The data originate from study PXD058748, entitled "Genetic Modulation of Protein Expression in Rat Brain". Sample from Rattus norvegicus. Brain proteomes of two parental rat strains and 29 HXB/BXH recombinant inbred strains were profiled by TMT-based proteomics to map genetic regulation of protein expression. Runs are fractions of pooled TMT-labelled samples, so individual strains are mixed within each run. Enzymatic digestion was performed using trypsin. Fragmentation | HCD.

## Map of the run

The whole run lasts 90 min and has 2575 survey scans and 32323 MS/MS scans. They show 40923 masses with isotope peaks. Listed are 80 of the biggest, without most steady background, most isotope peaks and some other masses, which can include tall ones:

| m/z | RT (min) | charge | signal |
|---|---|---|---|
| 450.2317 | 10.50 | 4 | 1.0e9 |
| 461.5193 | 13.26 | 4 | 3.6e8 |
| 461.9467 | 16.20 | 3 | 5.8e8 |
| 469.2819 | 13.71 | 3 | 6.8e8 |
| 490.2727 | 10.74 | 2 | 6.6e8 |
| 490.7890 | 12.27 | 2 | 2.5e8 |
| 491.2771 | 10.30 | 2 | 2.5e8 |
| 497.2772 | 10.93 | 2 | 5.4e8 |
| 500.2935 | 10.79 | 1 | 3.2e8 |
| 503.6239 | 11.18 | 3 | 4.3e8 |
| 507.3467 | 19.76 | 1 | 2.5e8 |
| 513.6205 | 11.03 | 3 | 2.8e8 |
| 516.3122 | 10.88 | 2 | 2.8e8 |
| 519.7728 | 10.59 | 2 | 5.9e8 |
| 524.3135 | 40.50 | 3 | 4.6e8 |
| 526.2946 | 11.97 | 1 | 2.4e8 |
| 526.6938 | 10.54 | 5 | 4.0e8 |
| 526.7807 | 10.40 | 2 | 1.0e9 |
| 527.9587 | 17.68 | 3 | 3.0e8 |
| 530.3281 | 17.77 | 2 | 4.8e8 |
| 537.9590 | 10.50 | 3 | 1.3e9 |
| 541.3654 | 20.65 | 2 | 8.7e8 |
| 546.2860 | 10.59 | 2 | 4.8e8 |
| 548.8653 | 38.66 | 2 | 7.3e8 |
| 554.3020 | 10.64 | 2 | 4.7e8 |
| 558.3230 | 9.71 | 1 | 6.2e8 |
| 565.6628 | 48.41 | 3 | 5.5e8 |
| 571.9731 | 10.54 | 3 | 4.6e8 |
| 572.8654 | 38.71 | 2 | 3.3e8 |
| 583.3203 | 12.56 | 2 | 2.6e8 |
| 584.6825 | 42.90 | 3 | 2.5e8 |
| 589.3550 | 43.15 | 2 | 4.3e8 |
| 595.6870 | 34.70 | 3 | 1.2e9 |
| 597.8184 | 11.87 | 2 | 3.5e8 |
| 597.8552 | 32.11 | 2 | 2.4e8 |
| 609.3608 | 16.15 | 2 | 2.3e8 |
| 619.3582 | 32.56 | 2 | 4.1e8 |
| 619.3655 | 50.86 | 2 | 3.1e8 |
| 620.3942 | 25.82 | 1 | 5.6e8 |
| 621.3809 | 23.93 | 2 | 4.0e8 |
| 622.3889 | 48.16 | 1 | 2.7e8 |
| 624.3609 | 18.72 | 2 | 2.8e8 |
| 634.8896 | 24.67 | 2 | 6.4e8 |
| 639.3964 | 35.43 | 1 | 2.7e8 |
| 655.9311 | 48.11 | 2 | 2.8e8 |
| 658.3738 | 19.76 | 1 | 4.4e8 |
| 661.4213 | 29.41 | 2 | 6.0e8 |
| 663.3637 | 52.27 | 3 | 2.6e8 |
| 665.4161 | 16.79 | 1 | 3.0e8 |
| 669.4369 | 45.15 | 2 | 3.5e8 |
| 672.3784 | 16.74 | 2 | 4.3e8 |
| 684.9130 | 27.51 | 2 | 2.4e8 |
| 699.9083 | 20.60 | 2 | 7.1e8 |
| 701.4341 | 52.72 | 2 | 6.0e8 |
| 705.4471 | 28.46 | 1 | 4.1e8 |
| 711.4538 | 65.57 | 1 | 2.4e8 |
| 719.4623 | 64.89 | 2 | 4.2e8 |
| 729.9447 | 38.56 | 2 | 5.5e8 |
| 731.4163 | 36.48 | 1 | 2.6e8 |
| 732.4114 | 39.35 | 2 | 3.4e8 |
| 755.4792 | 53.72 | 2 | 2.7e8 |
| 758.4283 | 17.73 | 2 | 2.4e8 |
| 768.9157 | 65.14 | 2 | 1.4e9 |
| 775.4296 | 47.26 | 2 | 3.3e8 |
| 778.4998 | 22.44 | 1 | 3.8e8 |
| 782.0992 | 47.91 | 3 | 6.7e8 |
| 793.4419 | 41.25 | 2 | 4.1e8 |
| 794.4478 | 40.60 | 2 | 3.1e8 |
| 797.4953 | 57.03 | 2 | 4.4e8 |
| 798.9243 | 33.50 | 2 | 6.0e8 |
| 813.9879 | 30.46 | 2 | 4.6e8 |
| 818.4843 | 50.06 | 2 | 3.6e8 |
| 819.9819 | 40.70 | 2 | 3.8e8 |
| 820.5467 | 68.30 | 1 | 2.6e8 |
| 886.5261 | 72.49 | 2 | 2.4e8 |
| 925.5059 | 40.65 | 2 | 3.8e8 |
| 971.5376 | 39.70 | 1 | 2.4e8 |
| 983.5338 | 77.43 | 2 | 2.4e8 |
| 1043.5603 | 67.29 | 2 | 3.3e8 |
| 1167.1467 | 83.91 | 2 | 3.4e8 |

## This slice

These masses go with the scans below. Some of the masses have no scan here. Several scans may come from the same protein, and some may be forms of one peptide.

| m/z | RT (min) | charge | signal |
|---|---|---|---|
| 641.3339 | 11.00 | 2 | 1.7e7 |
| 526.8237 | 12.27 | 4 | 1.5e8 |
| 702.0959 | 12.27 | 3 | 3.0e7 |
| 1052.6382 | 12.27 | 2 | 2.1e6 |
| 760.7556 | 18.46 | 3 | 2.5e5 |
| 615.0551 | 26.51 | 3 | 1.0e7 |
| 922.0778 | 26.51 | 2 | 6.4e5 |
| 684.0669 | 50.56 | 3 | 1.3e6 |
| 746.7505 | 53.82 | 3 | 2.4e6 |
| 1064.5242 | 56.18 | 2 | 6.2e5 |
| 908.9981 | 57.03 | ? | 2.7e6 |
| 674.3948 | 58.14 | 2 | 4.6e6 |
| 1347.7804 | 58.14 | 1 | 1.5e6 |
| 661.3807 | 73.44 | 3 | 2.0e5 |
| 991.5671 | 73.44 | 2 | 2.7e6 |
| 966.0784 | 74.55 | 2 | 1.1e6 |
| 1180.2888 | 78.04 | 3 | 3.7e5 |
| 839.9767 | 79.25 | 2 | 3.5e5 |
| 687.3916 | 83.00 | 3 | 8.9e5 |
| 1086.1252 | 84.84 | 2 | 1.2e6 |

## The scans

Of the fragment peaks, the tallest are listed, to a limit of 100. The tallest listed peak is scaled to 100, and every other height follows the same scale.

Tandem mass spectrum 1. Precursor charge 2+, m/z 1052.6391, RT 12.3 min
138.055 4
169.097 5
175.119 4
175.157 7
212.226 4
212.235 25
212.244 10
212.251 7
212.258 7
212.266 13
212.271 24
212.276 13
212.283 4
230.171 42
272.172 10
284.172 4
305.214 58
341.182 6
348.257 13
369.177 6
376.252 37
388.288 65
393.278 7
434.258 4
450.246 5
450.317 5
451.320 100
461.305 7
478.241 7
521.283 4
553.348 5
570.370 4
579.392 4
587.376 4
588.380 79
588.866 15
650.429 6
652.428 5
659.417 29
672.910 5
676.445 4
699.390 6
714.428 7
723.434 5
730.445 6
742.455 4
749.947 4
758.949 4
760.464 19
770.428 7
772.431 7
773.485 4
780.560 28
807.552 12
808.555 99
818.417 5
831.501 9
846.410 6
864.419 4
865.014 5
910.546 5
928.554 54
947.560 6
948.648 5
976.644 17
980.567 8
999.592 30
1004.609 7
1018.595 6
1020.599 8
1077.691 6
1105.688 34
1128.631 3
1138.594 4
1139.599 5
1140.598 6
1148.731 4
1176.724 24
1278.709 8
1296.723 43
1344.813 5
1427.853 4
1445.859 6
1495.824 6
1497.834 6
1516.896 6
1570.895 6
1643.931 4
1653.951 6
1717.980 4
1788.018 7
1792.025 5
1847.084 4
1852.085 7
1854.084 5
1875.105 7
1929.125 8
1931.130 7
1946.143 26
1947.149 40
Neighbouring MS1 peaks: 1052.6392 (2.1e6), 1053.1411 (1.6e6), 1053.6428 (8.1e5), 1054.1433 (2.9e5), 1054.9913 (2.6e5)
Match: (+304.21)-AK(+304.21)PAEAPATAHK(+304.21) - 0.99
Fragment annotation:
m/z 451.320: y1
m/z 588.380: y2
m/z 659.417: y3
m/z 760.464: y4
m/z 831.501: y5
m/z 928.554: y6
m/z 999.592: y7
m/z 1128.631: y8
m/z 1296.723: y10
m/z 865.014: y11²⁺
m/z 376.252: b1
m/z 808.555: b2
m/z 976.644: b4
m/z 1105.688: b5
m/z 1176.724: b6
m/z 588.866: b6²⁺
m/z 1344.813: b8
m/z 672.910: b8²⁺
m/z 1445.859: b9
m/z 723.434: b9²⁺
m/z 1516.896: b10
m/z 758.949: b10²⁺
m/z 1653.951: b11
m/z 570.370: y2-H2O
m/z 742.455: y4-H2O
m/z 910.546: y6-H2O
m/z 1278.709: y10-H2O
m/z 1427.853: b9-H2O
m/z 714.428: b9-H2O²⁺
m/z 749.947: b10-H2O²⁺
m/z 348.257: a1
m/z 780.560: a2
m/z 948.648: a4
m/z 1077.691: a5
m/z 1148.731: a6
m/z 169.097: internal-PA
m/z 341.182: internal-APAT
m/z 369.177: internal-PAEA
m/z 478.241: internal-PATAH
m/z 730.445: internal-K(+304.21)PAE
m/z 305.214: tag ion

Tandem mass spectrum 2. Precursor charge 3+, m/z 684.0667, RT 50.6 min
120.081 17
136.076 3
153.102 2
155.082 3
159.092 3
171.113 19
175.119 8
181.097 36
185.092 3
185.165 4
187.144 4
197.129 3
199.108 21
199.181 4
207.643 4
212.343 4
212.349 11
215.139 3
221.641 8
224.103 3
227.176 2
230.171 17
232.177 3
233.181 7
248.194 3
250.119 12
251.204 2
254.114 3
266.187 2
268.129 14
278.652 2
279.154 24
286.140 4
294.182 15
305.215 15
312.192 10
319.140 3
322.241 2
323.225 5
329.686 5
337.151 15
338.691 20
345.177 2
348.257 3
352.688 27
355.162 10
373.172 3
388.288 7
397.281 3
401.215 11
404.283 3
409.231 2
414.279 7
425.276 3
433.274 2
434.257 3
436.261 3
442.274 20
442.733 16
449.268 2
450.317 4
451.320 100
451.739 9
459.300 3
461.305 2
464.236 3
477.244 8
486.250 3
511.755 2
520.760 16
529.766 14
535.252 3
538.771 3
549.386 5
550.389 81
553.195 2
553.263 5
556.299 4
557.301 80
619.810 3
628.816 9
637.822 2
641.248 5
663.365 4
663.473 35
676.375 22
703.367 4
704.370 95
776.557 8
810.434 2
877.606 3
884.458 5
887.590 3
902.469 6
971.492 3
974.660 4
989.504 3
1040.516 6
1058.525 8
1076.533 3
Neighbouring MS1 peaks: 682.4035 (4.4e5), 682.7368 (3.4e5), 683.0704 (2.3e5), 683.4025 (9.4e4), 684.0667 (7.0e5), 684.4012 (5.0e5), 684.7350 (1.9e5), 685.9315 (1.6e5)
Match: (+304.21)-HDFPTSSPTLLVK(+304.21) - 0.99
Fragment annotation:
m/z 451.320: y1
m/z 550.389: y2
m/z 663.473: y3
m/z 776.557: y4
m/z 877.606: y5
m/z 974.660: y6
m/z 442.274: b1
m/z 221.641: b1²⁺
m/z 557.301: b2
m/z 279.154: b2²⁺
m/z 704.370: b3
m/z 352.688: b3²⁺
m/z 401.215: b4²⁺
m/z 902.469: b5
m/z 451.739: b5²⁺
m/z 989.504: b6
m/z 1076.533: b7
m/z 538.771: b7²⁺
m/z 637.822: b9²⁺
m/z 884.458: b5-H2O
m/z 442.733: b5-H2O²⁺
m/z 971.492: b6-H2O
m/z 486.250: b6-H2O²⁺
m/z 1058.525: b7-H2O
m/z 529.766: b7-H2O²⁺
m/z 628.816: b9-H2O²⁺
m/z 414.279: a1
m/z 676.375: a3
m/z 171.113: internal-PT-CO
m/z 181.097: internal-PT-H2O
m/z 185.092: internal-SP
m/z 187.144: internal-TL-CO
m/z 197.129: internal-TL-H2O
m/z 199.108: internal-PT
m/z 199.181: internal-LL-CO
m/z 215.139: internal-TL
m/z 227.176: internal-LL
m/z 268.129: internal-PTS-H2O
m/z 286.140: internal-PTS
m/z 294.182: internal-PTL-H2O
m/z 312.192: internal-PTL
m/z 373.172: internal-PTSS
m/z 425.276: internal-PTLL
m/z 120.081: immonium F
m/z 305.215: tag ion

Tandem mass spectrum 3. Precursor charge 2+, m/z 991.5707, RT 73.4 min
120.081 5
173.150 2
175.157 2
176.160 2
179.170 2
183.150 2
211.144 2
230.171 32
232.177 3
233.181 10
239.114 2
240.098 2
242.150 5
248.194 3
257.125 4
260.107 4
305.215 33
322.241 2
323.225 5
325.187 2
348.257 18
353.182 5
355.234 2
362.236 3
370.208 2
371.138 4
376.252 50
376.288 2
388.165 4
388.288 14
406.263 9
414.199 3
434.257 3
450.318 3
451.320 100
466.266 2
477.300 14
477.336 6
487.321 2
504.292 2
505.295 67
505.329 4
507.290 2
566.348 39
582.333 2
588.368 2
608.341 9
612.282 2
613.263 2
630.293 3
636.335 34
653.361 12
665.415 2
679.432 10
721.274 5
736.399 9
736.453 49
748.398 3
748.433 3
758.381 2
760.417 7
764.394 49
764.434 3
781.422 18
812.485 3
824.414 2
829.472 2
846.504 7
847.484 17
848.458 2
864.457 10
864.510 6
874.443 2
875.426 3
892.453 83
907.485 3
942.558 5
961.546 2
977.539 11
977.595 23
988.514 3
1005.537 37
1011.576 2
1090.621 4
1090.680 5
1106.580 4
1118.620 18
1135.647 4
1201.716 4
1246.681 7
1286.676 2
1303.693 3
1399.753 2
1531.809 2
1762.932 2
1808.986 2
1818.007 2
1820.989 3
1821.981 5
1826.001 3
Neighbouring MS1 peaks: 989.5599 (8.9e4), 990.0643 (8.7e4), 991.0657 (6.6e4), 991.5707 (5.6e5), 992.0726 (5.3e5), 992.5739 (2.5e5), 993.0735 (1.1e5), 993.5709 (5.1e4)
Match: (+304.21)-AEMQQILQGLDK(+304.21) - 0.99
Fragment annotation:
m/z 451.320: y1
m/z 566.348: y2
m/z 679.432: y3
m/z 736.453: y4
m/z 864.510: y5
m/z 977.595: y6
m/z 1090.680: y7
m/z 376.252: b1
m/z 505.295: b2
m/z 636.335: b3
m/z 764.394: b4
m/z 892.453: b5
m/z 1005.537: b6
m/z 1118.620: b7
m/z 1246.681: b8
m/z 1303.693: b9
m/z 1531.809: b11
m/z 846.504: y5-H2O
m/z 847.484: y5-NH3
m/z 1201.716: y8-NH3
m/z 874.443: b5-H2O
m/z 875.426: b5-NH3
m/z 988.514: b6-NH3
m/z 1286.676: b9-NH3
m/z 1399.753: b10-NH3
m/z 348.257: a1
m/z 477.300: a2
m/z 608.341: a3
m/z 736.399: a4
m/z 864.457: a5
m/z 977.539: a6
m/z 1090.621: a7
m/z 242.150: internal-QI
m/z 257.125: internal-QQ
m/z 260.107: internal-MQ
m/z 355.234: internal-QIL
m/z 370.208: internal-QQI
m/z 388.165: internal-MQQ
m/z 414.199: internal-QGLD
m/z 305.215: tag ion

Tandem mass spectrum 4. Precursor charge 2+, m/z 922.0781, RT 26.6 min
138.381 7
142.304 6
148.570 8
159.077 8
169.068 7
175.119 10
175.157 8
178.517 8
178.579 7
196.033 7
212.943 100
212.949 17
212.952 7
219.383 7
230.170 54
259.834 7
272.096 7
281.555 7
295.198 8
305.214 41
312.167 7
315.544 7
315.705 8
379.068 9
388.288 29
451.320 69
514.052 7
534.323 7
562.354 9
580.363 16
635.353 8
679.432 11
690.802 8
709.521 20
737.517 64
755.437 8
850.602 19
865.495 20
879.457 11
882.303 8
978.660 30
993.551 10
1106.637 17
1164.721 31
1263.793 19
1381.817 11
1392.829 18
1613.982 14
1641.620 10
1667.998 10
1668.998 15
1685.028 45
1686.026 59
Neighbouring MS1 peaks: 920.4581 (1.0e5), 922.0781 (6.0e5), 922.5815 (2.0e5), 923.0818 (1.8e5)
Match: (+304.21)-K(+304.21)LQGEVEK(+304.21) - 0.98
Fragment annotation:
m/z 451.320: y1
m/z 580.363: y2
m/z 679.432: y3
m/z 865.495: y5
m/z 993.551: y6
m/z 1106.637: y7
m/z 737.517: b1
m/z 850.602: b2
m/z 978.660: b3
m/z 1164.721: b5
m/z 1263.793: b6
m/z 1392.829: b7
m/z 562.354: y2-H2O
m/z 709.521: a1
m/z 305.214: tag ion

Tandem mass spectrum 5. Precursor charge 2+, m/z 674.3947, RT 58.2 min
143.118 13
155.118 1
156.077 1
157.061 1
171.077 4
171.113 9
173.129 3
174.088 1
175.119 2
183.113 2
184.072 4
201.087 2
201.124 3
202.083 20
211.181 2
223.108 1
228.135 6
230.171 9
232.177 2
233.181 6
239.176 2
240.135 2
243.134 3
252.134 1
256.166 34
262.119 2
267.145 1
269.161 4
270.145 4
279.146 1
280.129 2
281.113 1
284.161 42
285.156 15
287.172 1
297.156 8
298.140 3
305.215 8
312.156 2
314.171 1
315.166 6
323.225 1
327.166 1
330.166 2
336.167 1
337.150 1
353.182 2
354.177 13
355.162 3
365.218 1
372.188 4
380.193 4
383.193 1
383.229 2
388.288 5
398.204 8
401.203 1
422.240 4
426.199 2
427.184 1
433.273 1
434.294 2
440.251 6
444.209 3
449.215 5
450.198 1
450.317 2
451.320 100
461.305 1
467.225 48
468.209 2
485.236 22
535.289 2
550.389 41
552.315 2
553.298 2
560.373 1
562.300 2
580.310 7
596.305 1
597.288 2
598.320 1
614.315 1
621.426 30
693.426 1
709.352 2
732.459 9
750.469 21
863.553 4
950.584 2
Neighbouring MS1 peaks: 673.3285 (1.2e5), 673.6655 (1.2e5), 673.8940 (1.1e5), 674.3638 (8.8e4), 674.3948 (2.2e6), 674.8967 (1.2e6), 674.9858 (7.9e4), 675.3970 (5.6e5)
Match: (+42.01)-AGLNSLEAVK(+304.21) - 0.99
Fragment annotation:
m/z 451.320: y1
m/z 550.389: y2
m/z 621.426: y3
m/z 750.469: y4
m/z 863.553: y5
m/z 950.584: y6
m/z 171.077: b2
m/z 284.161: b3
m/z 398.204: b4
m/z 485.236: b5
m/z 598.320: b6
m/z 434.294: y1-NH3
m/z 732.459: y4-H2O
m/z 380.193: b4-H2O
m/z 467.225: b5-H2O
m/z 468.209: b5-NH3
m/z 580.310: b6-H2O
m/z 709.352: b7-H2O
m/z 256.166: a3
m/z 143.118: internal-GL-CO
m/z 171.113: internal-GL
m/z 173.129: internal-SL-CO
m/z 174.088: internal-NS-CO
m/z 183.113: internal-SL-H2O
m/z 184.072: internal-NS-H2O
m/z 201.087: internal-EA
m/z 201.124: internal-SL
m/z 202.083: internal-NS
m/z 228.135: internal-LN
m/z 243.134: internal-LE
m/z 285.156: internal-GLN
m/z 297.156: internal-LNS-H2O
m/z 312.156: internal-SLE-H2O
m/z 314.171: internal-LEA
m/z 315.166: internal-LNS
m/z 330.166: internal-SLE
m/z 372.188: internal-GLNS
m/z 401.203: internal-SLEA
m/z 444.209: internal-NSLE
m/z 305.215: tag ion

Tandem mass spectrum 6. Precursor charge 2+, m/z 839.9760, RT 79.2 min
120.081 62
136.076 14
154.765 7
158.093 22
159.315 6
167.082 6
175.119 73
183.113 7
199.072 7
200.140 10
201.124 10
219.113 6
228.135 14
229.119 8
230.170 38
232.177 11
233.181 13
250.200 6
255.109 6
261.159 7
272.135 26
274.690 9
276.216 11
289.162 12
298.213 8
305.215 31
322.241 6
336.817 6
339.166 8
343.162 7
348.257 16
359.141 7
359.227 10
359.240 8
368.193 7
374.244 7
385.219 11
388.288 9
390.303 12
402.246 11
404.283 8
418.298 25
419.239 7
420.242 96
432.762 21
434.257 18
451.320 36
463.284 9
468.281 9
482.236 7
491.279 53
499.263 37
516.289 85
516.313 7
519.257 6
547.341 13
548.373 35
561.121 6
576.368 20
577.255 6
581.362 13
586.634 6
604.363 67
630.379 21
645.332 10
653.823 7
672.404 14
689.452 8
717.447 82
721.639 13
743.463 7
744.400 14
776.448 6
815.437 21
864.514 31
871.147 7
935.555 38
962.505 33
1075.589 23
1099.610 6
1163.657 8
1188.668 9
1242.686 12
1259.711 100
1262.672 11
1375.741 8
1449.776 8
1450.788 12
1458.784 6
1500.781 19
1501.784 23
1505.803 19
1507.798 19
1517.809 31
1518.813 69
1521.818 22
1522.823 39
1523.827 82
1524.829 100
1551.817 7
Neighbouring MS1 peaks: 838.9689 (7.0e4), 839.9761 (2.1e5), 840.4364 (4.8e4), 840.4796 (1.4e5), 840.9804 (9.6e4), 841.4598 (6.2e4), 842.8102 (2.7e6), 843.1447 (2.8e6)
Match: (+304.21)-DALLFAVENLNR - 0.99
Fragment annotation:
m/z 175.119: y1
m/z 289.162: y2
m/z 402.246: y3
m/z 516.289: y4
m/z 645.332: y5
m/z 744.400: y6
m/z 815.437: y7
m/z 962.505: y8
m/z 1075.589: y9
m/z 1188.668: y10
m/z 1259.711: y11
m/z 420.242: b1
m/z 491.279: b2
m/z 604.363: b3
m/z 717.447: b4
m/z 864.514: b5
m/z 935.555: b6
m/z 1163.657: b8
m/z 158.093: y1-NH3
m/z 272.135: y2-NH3
m/z 385.219: y3-NH3
m/z 499.263: y4-NH3
m/z 1242.686: y11-NH3
m/z 463.284: a2
m/z 576.368: a3
m/z 689.452: a4
m/z 200.140: internal-NL-CO
m/z 201.124: internal-VE-CO
m/z 219.113: internal-FA
m/z 228.135: internal-NL
m/z 229.119: internal-VE
m/z 261.159: internal-LF
m/z 298.213: internal-ALL
m/z 343.162: internal-VEN
m/z 374.244: internal-LLF
m/z 120.081: immonium F
m/z 305.215: tag ion

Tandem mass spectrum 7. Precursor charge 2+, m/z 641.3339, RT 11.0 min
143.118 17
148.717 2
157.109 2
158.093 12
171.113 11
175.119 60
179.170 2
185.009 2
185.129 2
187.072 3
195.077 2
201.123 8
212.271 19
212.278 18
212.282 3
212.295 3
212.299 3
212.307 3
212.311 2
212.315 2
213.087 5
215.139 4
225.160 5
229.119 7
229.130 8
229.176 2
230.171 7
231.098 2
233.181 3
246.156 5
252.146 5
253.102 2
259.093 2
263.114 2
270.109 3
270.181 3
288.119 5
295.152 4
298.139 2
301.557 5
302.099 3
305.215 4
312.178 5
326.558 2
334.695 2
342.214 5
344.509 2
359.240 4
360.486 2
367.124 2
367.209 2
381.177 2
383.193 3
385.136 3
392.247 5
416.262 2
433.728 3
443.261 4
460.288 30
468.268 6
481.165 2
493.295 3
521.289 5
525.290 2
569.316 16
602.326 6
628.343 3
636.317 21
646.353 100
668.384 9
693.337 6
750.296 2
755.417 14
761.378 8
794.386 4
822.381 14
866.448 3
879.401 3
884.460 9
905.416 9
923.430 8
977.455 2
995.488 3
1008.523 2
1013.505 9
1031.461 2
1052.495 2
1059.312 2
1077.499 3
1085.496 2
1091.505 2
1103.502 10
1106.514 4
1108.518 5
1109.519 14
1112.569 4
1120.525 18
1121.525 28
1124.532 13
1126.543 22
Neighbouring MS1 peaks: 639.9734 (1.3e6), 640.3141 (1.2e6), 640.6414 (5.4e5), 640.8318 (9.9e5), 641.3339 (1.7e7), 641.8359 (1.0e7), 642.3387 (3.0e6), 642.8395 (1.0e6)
Match: (+304.21)-SEDGETLAR - 0.99
Fragment annotation:
m/z 175.119: y1
m/z 246.156: y2
m/z 359.240: y3
m/z 460.288: y4
m/z 646.353: y6
m/z 761.378: y7
m/z 392.247: b1
m/z 521.289: b2
m/z 636.317: b3
m/z 693.337: b4
m/z 822.381: b5
m/z 923.430: b6
m/z 157.109: y1-H2O
m/z 158.093: y1-NH3
m/z 229.130: y2-NH3
m/z 342.214: y3-NH3
m/z 443.261: y4-NH3
m/z 628.343: y6-H2O
m/z 905.416: b6-H2O
m/z 493.295: a2
m/z 794.386: a5
m/z 185.129: internal-LA
m/z 187.072: internal-GE
m/z 213.087: internal-ET-H2O
m/z 215.139: internal-TL
m/z 231.098: internal-ET
m/z 270.109: internal-GET-H2O
m/z 288.119: internal-GET
m/z 302.099: internal-EDG
m/z 305.215: tag ion

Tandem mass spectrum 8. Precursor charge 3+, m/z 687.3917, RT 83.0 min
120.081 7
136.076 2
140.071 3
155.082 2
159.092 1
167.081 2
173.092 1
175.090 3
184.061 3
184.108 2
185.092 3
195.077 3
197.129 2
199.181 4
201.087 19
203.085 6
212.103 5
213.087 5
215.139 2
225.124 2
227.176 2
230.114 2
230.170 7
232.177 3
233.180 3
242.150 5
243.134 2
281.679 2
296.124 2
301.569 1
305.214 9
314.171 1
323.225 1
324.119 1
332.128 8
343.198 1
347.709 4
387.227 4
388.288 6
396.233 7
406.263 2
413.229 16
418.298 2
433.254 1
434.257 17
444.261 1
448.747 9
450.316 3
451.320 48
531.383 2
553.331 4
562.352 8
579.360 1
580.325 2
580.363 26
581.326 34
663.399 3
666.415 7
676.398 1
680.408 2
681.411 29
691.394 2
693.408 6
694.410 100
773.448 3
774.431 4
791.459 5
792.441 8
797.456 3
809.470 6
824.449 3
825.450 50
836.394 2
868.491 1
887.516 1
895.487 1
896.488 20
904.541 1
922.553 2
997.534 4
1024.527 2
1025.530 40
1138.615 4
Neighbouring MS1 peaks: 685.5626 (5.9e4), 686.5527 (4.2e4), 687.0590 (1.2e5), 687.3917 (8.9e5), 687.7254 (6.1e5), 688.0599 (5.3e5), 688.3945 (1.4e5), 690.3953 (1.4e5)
Match: (+304.21)-EFIMAELLQTEK(+304.21) - 0.50; alternatively (+304.21)-EFIMAELIQTEK(+304.21) - 0.50
These differ only by I and L, which have the same mass.
Fragment annotation (top candidate):
m/z 451.320: y1
m/z 580.363: y2
m/z 681.411: y3
m/z 809.470: y4
m/z 922.553: y5
m/z 434.257: b1
m/z 581.326: b2
m/z 694.410: b3
m/z 825.450: b4
m/z 896.488: b5
m/z 1025.530: b6
m/z 1138.615: b7
m/z 562.352: y2-H2O
m/z 281.679: y2-H2O²⁺
m/z 663.399: y3-H2O
m/z 791.459: y4-H2O
m/z 792.441: y4-NH3
m/z 396.233: y4-H2O²⁺
m/z 904.541: y5-H2O
m/z 676.398: b3-H2O
m/z 406.263: a1
m/z 553.331: a2
m/z 666.415: a3
m/z 797.456: a4
m/z 868.491: a5
m/z 997.534: a6
m/z 173.092: internal-AE-CO
m/z 175.090: internal-MA-CO
m/z 199.181: internal-LL-CO
m/z 201.087: internal-AE
m/z 203.085: internal-MA
m/z 212.103: internal-QT-H2O
m/z 215.139: internal-EL-CO
m/z 225.124: internal-EL-H2O
m/z 227.176: internal-LL
m/z 230.114: internal-QT
m/z 242.150: internal-LQ
m/z 243.134: internal-EL
m/z 314.171: internal-AEL
m/z 332.128: internal-MAE
m/z 343.198: internal-LQT
m/z 120.081: immonium F
m/z 305.214: tag ion

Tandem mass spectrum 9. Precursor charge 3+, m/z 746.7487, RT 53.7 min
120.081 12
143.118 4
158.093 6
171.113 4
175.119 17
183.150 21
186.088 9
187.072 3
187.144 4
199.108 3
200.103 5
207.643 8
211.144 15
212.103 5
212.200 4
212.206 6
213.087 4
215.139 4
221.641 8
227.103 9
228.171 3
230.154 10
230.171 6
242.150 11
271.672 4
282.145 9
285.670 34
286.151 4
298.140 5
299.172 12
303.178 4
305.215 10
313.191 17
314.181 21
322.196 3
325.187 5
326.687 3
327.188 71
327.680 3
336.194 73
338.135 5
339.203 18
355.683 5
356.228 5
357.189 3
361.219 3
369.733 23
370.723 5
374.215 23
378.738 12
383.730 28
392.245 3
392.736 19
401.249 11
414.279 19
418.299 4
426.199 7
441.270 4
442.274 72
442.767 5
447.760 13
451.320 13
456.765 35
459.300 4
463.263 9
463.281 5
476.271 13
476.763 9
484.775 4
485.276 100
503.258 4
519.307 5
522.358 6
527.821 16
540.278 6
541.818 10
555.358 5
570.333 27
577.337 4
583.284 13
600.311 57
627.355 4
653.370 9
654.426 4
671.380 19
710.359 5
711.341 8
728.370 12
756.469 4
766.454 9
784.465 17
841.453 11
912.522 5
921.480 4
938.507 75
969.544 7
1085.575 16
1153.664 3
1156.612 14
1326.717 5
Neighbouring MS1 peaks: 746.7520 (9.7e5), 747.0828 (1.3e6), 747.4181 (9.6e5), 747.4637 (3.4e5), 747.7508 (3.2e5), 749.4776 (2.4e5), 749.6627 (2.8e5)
Match: (+304.21)-HQTLQGLAFPLQPEAQR - 0.99
Fragment annotation:
m/z 175.119: y1
m/z 303.178: y2
m/z 374.215: y3
m/z 503.258: y4
m/z 600.311: y5
m/z 728.370: y6
m/z 841.453: y7
m/z 938.507: y8
m/z 1085.575: y9
m/z 1156.612: y10
m/z 1326.717: y12
m/z 442.274: b1
m/z 221.641: b1²⁺
m/z 570.333: b2
m/z 285.670: b2²⁺
m/z 671.380: b3
m/z 336.194: b3²⁺
m/z 784.465: b4
m/z 392.736: b4²⁺
m/z 912.522: b5
m/z 456.765: b5²⁺
m/z 969.544: b6
m/z 485.276: b6²⁺
m/z 541.818: b7²⁺
m/z 1153.664: b8
m/z 577.337: b8²⁺
m/z 158.093: y1-NH3
m/z 286.151: y2-NH3
m/z 357.189: y3-NH3
m/z 583.284: y5-NH3
m/z 710.359: y6-H2O
m/z 711.341: y6-NH3
m/z 355.683: y6-H2O²⁺
m/z 921.480: y8-NH3
m/z 653.370: b3-H2O
m/z 327.188: b3-H2O²⁺
m/z 327.680: b3-NH3²⁺
m/z 766.454: b4-H2O
m/z 383.730: b4-H2O²⁺
m/z 447.760: b5-H2O²⁺
m/z 476.271: b6-H2O²⁺
m/z 476.763: b6-NH3²⁺
m/z 414.279: a1
m/z 756.469: a4
m/z 143.118: internal-GL-CO
m/z 171.113: internal-GL
m/z 183.150: internal-PL-CO
m/z 186.088: internal-QG
m/z 187.144: internal-TL-CO
m/z 199.108: internal-PE-CO
m/z 200.103: internal-AQ
m/z 211.144: internal-PL
m/z 215.139: internal-TL
m/z 227.103: internal-PE
m/z 242.150: internal-LQ
m/z 298.140: internal-PEA
m/z 299.172: internal-LQG
m/z 339.203: internal-PLQ
m/z 426.199: internal-QPEA
m/z 120.081: immonium F
m/z 305.215: tag ion

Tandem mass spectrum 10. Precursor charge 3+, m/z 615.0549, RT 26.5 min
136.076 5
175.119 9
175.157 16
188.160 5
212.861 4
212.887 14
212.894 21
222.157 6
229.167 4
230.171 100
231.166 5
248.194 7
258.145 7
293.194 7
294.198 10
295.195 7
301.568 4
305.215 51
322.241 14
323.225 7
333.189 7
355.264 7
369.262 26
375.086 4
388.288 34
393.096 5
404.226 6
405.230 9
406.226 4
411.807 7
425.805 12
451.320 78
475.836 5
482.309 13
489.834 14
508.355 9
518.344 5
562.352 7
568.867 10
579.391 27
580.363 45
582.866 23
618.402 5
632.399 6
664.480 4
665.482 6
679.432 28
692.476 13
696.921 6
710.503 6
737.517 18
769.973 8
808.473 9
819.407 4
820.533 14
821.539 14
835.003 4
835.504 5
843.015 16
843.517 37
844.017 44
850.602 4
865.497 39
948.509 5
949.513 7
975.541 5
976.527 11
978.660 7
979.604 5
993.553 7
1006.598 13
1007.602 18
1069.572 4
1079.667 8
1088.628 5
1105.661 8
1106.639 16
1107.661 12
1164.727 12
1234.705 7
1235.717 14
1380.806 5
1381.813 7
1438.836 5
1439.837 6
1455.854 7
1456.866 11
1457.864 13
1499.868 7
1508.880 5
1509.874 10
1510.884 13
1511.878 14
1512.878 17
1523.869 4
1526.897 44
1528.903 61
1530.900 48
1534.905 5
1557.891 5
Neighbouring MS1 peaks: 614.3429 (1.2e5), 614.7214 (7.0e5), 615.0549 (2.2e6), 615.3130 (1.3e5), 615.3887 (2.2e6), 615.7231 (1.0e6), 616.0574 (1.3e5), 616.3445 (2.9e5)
Same neutral mass as scan 4, at another charge and at about the same time. Shared peaks include that scan's b3, b5, y1, y2, y3, y5, y6 and y7.
Match: (+304.21)-K(+304.21)LQGEVEK(+304.21) - 0.99
Fragment annotation:
m/z 451.320: y1
m/z 580.363: y2
m/z 679.432: y3
m/z 808.473: y4
m/z 865.497: y5
m/z 993.553: y6
m/z 1106.639: y7
m/z 737.517: b1
m/z 369.262: b1²⁺
m/z 850.602: b2
m/z 425.805: b2²⁺
m/z 978.660: b3
m/z 489.834: b3²⁺
m/z 518.344: b4²⁺
m/z 1164.727: b5
m/z 582.866: b5²⁺
m/z 632.399: b6²⁺
m/z 696.921: b7²⁺
m/z 562.352: y2-H2O
m/z 975.541: y6-H2O
m/z 976.527: y6-NH3
m/z 1088.628: y7-H2O
m/z 305.215: tag ion

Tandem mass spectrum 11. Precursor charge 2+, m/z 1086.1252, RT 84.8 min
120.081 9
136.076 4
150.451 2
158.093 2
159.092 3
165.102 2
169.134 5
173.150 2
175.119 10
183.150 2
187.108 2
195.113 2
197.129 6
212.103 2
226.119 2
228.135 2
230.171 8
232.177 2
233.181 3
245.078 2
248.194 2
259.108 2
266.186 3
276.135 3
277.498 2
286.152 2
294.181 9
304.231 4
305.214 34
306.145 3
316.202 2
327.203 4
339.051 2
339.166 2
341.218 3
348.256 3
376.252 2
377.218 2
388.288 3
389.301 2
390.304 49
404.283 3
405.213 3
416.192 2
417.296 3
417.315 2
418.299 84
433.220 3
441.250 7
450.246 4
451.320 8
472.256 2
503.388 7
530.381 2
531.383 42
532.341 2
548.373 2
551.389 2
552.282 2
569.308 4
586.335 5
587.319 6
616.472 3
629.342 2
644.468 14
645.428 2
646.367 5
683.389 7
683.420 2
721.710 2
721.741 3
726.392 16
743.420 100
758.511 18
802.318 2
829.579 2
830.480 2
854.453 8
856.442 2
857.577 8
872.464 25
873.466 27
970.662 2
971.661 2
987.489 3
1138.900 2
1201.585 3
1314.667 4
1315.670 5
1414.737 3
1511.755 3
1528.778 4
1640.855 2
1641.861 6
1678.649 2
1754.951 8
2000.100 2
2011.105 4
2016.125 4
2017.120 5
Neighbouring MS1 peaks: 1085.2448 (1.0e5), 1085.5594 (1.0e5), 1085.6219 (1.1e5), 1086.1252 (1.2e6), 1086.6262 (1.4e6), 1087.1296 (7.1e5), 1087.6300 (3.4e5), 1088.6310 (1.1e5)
Match: (+304.21)-IIINVLDVDEPPVFQR - 0.99
Fragment annotation:
m/z 175.119: y1
m/z 450.246: y3
m/z 646.367: y5
m/z 743.420: y6
m/z 872.464: y7
m/z 987.489: y8
m/z 1201.585: y10
m/z 1314.667: y11
m/z 1640.855: y14
m/z 418.299: b1
m/z 531.383: b2
m/z 644.468: b3
m/z 758.511: b4
m/z 857.577: b5
m/z 970.662: b6
m/z 158.093: y1-NH3
m/z 286.152: y2-NH3
m/z 433.220: y3-NH3
m/z 629.342: y5-NH3
m/z 726.392: y6-NH3
m/z 854.453: y7-H2O
m/z 390.304: a1
m/z 503.388: a2
m/z 616.472: a3
m/z 829.579: a5
m/z 169.134: internal-PV-CO
m/z 195.113: internal-PP
m/z 197.129: internal-PV
m/z 228.135: internal-IN
m/z 245.078: internal-DE
m/z 276.135: internal-FQ
m/z 294.181: internal-PPV
m/z 327.203: internal-INV
m/z 341.218: internal-IIN
m/z 441.250: internal-PPVF
m/z 472.256: internal-PVFQ
m/z 569.308: internal-PPVFQ
m/z 120.081: immonium F
m/z 305.214: tag ion
m/z 873.466: y7 13C
m/z 971.661: b6 13C
m/z 1315.670: y11 13C

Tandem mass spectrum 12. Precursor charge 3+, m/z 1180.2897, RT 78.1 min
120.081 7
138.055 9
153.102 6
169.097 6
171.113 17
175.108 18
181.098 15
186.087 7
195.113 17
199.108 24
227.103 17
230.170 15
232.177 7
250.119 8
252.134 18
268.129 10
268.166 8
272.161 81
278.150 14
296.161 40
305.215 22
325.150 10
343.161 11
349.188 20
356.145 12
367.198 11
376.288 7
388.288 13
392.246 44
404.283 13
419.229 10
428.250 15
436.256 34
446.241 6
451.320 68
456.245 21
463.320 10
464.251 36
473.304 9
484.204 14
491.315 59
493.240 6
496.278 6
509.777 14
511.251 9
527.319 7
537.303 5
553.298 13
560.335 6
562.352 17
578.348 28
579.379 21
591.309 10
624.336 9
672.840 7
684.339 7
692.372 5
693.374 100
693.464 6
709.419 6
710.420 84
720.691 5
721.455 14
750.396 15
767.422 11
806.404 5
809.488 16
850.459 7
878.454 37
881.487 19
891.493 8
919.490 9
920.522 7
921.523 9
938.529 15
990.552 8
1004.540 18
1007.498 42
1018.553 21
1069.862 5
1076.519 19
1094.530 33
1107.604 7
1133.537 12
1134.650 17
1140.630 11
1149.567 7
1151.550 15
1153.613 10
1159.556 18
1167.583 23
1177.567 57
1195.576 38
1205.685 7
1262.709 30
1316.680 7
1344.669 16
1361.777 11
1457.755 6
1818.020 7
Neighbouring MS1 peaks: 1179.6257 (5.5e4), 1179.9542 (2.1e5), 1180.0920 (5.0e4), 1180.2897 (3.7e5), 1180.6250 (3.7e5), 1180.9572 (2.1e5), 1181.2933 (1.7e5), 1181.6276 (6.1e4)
Match: (+304.21)-SVSDGQESTPPTPAPTSGIVGALM(+15.99)EVMQK(+304.21) - 0.90
Fragment annotation:
m/z 451.320: y1
m/z 579.379: y2
m/z 710.420: y3
m/z 809.488: y4
m/z 938.529: y5
m/z 392.246: b1
m/z 491.315: b2
m/z 578.348: b3
m/z 693.374: b4
m/z 750.396: b5
m/z 878.454: b6
m/z 1007.498: b7
m/z 1094.530: b8
m/z 1195.576: b9
m/z 562.352: y2-NH3
m/z 920.522: y5-H2O
m/z 1134.650: y7-CH4SO
m/z 1205.685: y8-CH4SO
m/z 1262.709: y9-CH4SO
m/z 1361.777: y10-CH4SO
m/z 473.304: b2-H2O
m/z 560.335: b3-H2O
m/z 1076.519: b8-H2O
m/z 1177.567: b9-H2O
m/z 463.320: a2
m/z 850.459: a6
m/z 1167.583: a9
m/z 169.097: internal-PA
m/z 171.113: internal-GI
m/z 181.098: internal-TP-H2O
m/z 186.087: internal-GQ
m/z 195.113: internal-PP
m/z 199.108: internal-TP
m/z 278.150: internal-TPP-H2O
m/z 296.161: internal-TPP
m/z 343.161: internal-PTSG
m/z 367.198: internal-PTPA
m/z 456.245: internal-PTSGI
m/z 464.251: internal-PPTPA
m/z 511.251: internal-PAPTSG
m/z 305.215: tag ion

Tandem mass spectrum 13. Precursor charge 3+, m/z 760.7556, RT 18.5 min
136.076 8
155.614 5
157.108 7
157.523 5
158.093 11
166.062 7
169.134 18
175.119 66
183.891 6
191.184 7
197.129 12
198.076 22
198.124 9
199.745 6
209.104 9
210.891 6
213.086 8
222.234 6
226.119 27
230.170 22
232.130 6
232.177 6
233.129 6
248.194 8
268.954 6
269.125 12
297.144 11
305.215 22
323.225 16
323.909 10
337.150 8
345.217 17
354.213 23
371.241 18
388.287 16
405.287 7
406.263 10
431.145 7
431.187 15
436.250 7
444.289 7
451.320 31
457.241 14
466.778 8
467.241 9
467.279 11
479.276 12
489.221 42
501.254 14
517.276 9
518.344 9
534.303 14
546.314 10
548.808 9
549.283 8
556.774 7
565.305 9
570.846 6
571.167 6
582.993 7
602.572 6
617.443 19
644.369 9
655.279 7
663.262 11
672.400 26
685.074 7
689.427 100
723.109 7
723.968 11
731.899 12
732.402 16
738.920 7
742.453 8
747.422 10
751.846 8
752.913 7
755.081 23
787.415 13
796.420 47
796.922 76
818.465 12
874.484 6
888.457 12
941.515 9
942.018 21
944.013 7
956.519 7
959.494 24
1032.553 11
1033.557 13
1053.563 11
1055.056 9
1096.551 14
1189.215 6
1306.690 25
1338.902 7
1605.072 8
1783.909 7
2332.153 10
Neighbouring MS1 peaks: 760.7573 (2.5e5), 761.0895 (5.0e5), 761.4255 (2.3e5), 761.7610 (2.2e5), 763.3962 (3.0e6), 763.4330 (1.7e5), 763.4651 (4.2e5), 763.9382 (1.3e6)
Match: (+304.21)-RLDERPIHAEPQYPVR - 0.99
Fragment annotation:
m/z 175.119: y1
m/z 371.241: y3
m/z 534.303: y4
m/z 888.457: y7
m/z 959.494: y8
m/z 1096.551: y9
m/z 1306.690: y11
m/z 731.899: y12²⁺
m/z 796.420: y13²⁺
m/z 689.427: b3
m/z 345.217: b3²⁺
m/z 818.465: b4
m/z 157.108: y1-H2O
m/z 158.093: y1-NH3
m/z 354.213: y3-NH3
m/z 517.276: y4-NH3
m/z 787.415: y13-H2O²⁺
m/z 672.400: b3-NH3
m/z 479.276: b5-NH3²⁺
m/z 752.913: b10-NH3²⁺
m/z 755.081: precursor-NH3³⁺
m/z 136.076: immonium Y
m/z 305.215: tag ion
m/z 732.402: y12²⁺ 13C
m/z 796.922: y13²⁺ 13C

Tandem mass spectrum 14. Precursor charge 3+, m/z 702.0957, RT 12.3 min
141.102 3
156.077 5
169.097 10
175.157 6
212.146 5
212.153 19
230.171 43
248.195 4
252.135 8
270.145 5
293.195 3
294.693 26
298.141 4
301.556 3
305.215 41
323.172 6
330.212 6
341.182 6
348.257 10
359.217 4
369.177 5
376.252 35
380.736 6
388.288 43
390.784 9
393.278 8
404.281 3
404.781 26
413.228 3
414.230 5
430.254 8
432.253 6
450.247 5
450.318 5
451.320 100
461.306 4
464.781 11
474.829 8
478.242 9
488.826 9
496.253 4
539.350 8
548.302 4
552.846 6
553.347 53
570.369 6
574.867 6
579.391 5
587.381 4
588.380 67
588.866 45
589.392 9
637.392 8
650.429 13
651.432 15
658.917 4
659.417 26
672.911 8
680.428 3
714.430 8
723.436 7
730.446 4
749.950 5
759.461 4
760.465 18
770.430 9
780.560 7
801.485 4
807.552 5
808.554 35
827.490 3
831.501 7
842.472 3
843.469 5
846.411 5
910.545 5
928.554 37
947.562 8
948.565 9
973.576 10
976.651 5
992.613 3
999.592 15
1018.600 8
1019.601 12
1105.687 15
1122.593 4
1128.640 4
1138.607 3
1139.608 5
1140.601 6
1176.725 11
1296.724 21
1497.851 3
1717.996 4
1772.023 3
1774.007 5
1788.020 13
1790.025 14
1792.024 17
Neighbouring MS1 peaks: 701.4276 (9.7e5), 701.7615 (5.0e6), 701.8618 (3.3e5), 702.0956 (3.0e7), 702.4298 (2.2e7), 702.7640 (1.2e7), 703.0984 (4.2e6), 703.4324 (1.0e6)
The same neutral mass as scan 1, at another charge and at about the same time. Recurring here: that scan's y2, y3, y4, y5, y6, y7, y8 and y10.
Match: (+304.21)-AK(+304.21)PAEAPATAHK(+304.21) - 0.99
Fragment annotation:
m/z 451.320: y1
m/z 588.380: y2
m/z 294.693: y2²⁺
m/z 659.417: y3
m/z 330.212: y3²⁺
m/z 760.465: y4
m/z 380.736: y4²⁺
m/z 831.501: y5
m/z 928.554: y6
m/z 464.781: y6²⁺
m/z 999.592: y7
m/z 1128.640: y8
m/z 1296.724: y10
m/z 376.252: b1
m/z 808.554: b2
m/z 404.781: b2²⁺
m/z 976.651: b4
m/z 488.826: b4²⁺
m/z 1105.687: b5
m/z 553.347: b5²⁺
m/z 1176.725: b6
m/z 588.866: b6²⁺
m/z 637.392: b7²⁺
m/z 672.911: b8²⁺
m/z 723.436: b9²⁺
m/z 827.490: b11²⁺
m/z 570.369: y2-H2O
m/z 910.545: y6-H2O
m/z 714.430: b9-H2O²⁺
m/z 749.950: b10-H2O²⁺
m/z 348.257: a1
m/z 780.560: a2
m/z 141.102: internal-PA-CO
m/z 169.097: internal-PA
m/z 252.135: internal-PAT-H2O
m/z 270.145: internal-PAT
m/z 298.141: internal-PAE
m/z 341.182: internal-APAT
m/z 369.177: internal-PAEA
m/z 478.242: internal-PATAH
m/z 730.446: internal-K(+304.21)PAE
m/z 305.215: tag ion

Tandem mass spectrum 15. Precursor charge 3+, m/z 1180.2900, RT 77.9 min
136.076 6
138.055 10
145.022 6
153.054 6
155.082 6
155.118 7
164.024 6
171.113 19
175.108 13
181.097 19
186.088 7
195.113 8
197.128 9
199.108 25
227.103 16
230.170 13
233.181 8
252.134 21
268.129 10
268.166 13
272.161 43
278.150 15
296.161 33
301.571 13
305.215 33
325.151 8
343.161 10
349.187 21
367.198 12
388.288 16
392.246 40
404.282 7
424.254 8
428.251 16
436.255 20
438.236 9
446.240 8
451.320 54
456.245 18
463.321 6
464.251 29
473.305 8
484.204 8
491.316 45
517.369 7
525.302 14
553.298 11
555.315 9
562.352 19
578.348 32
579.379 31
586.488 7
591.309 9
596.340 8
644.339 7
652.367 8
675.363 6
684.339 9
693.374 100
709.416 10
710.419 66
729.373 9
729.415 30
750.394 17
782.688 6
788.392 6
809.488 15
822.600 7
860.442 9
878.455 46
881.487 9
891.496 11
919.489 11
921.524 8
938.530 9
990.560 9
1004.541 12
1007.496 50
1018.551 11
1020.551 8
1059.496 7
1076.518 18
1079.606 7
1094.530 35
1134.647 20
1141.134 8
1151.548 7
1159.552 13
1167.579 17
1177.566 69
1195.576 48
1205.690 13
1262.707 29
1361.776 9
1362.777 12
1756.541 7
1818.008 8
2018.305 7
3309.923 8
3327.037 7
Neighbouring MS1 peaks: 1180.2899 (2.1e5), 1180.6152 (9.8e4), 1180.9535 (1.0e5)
The same precursor as scan 12 and at about the same time. The peaks in common include scan 12's b7, b8, b9, y1, y2, y3, y4 and y5.
Match: (+304.21)-SVSDGQESTPPTPAPTSGIVGALM(+15.99)EVMQK(+304.21) - 0.90
Fragment annotation:
m/z 451.320: y1
m/z 579.379: y2
m/z 710.419: y3
m/z 809.488: y4
m/z 938.530: y5
m/z 392.246: b1
m/z 491.316: b2
m/z 578.348: b3
m/z 693.374: b4
m/z 750.394: b5
m/z 878.455: b6
m/z 1007.496: b7
m/z 1094.530: b8
m/z 1195.576: b9
m/z 562.352: y2-NH3
m/z 1134.647: y7-CH4SO
m/z 591.309: y7-NH3²⁺
m/z 1205.690: y8-CH4SO
m/z 1262.707: y9-CH4SO
m/z 1361.776: y10-CH4SO
m/z 473.305: b2-H2O
m/z 675.363: b4-H2O
m/z 860.442: b6-H2O
m/z 1076.518: b8-H2O
m/z 1177.566: b9-H2O
m/z 463.321: a2
m/z 1167.579: a9
m/z 171.113: internal-GI
m/z 181.097: internal-TP-H2O
m/z 186.088: internal-GQ
m/z 195.113: internal-PP
m/z 199.108: internal-TP
m/z 278.150: internal-TPP-H2O
m/z 296.161: internal-TPP
m/z 343.161: internal-PTSG
m/z 367.198: internal-PTPA
m/z 456.245: internal-PTSGI
m/z 464.251: internal-PPTPA
m/z 555.315: internal-PTSGIV
m/z 305.215: tag ion
m/z 1362.777: y10-CH4SO 13C

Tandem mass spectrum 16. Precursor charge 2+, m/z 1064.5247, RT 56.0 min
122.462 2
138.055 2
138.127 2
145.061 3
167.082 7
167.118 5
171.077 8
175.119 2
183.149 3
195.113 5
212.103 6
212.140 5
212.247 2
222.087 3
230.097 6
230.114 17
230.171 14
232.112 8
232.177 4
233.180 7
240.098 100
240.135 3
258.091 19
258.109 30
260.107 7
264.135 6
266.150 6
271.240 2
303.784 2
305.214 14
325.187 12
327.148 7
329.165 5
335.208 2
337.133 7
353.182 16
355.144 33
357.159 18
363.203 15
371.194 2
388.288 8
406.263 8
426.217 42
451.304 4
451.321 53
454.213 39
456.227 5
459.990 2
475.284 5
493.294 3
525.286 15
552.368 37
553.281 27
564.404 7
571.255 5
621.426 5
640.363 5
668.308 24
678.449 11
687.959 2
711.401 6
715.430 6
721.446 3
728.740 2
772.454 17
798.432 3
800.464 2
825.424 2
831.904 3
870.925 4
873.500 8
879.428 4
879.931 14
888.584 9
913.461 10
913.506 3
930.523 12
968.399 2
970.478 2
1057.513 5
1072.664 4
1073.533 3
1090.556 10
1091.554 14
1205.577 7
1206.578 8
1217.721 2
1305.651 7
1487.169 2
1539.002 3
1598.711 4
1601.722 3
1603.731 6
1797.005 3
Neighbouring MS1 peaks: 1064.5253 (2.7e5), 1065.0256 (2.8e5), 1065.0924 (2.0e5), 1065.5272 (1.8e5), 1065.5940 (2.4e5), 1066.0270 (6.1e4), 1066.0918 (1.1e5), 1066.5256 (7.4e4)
Match: (+42.01)-AGSLPPC(+57.02)VVDC(+57.02)GTGYTK(+304.21) - 0.99
Fragment annotation:
m/z 451.321: y1
m/z 552.368: y2
m/z 715.430: y3
m/z 772.454: y4
m/z 873.500: y5
m/z 930.523: y6
m/z 1090.556: y7
m/z 1205.577: y8
m/z 879.428: y13²⁺
m/z 171.077: b2
m/z 258.109: b3
m/z 371.194: b4
m/z 1073.533: y7-NH3
m/z 870.925: y13-NH3²⁺
m/z 970.478: y15-H2O²⁺
m/z 240.098: b3-H2O
m/z 353.182: b4-H2O
m/z 230.114: a3
m/z 355.144: internal-PPC(+57.02)
m/z 357.159: internal-PC(+57.02)V
m/z 454.213: internal-PPC(+57.02)V
m/z 456.227: internal-PC(+57.02)VV
m/z 553.281: internal-PPC(+57.02)VV
m/z 571.255: internal-PC(+57.02)VVD
m/z 668.308: internal-PPC(+57.02)VVD
m/z 305.214: tag ion
m/z 1206.578: y8 13C

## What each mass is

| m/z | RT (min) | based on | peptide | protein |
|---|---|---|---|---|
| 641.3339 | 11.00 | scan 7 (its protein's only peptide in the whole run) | (+304.21)-SEDGETLAR | Rab37 (rests on one peptide) |
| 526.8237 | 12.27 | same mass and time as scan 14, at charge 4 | (+304.21)-AK(+304.21)PAEAPATAHK(+304.21) | Dlst |
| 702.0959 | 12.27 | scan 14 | (+304.21)-AK(+304.21)PAEAPATAHK(+304.21) | Dlst |
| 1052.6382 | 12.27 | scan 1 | (+304.21)-AK(+304.21)PAEAPATAHK(+304.21) | Dlst |
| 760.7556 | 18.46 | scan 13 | (+304.21)-RLDERPIHAEPQYPVR | Cdh2 |
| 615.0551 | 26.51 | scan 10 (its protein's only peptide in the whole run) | (+304.21)-K(+304.21)LQGEVEK(+304.21) | Pfdn6 (rests on one peptide) |
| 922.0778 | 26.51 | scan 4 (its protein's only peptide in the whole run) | (+304.21)-K(+304.21)LQGEVEK(+304.21) | Pfdn6 (rests on one peptide) |
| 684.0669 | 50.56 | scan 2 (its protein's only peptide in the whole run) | (+304.21)-HDFPTSSPTLLVK(+304.21) | Zrsr2-ps1 (rests on one peptide) |
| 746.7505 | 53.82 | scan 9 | (+304.21)-HQTLQGLAFPLQPEAQR | Twf2 |
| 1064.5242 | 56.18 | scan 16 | (+42.01)-AGSLPPC(+57.02)VVDC(+57.02)GTGYTK(+304.21) | a variant or close relative of Actr3 |
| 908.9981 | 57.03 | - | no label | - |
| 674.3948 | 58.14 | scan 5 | (+42.01)-AGLNSLEAVK(+304.21) | Tpm4 |
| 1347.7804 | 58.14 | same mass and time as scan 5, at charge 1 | (+42.01)-AGLNSLEAVK(+304.21) | Tpm4 |
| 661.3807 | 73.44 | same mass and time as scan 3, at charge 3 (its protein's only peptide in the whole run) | (+304.21)-AEMQQILQGLDK(+304.21) | Asl (rests on one peptide) |
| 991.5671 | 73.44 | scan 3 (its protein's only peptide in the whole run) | (+304.21)-AEMQQILQGLDK(+304.21) | Asl (rests on one peptide) |
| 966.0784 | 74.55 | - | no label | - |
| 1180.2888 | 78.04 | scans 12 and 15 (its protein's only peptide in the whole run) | (+304.21)-SVSDGQESTPPTPAPTSGIVGALM(+15.99)EVMQK(+304.21) | Wasl (rests on one peptide) |
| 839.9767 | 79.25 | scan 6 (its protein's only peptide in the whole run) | (+304.21)-DALLFAVENLNR | Grin3a (rests on one peptide) |
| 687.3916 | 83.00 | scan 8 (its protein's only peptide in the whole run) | (+304.21)-EFIMAELLQTEK(+304.21) (I or L uncertain) | Kalrn (or a close relative) (rests on one peptide) |
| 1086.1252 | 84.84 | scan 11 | (+304.21)-IIINVLDVDEPPVFQR | Cdh5 |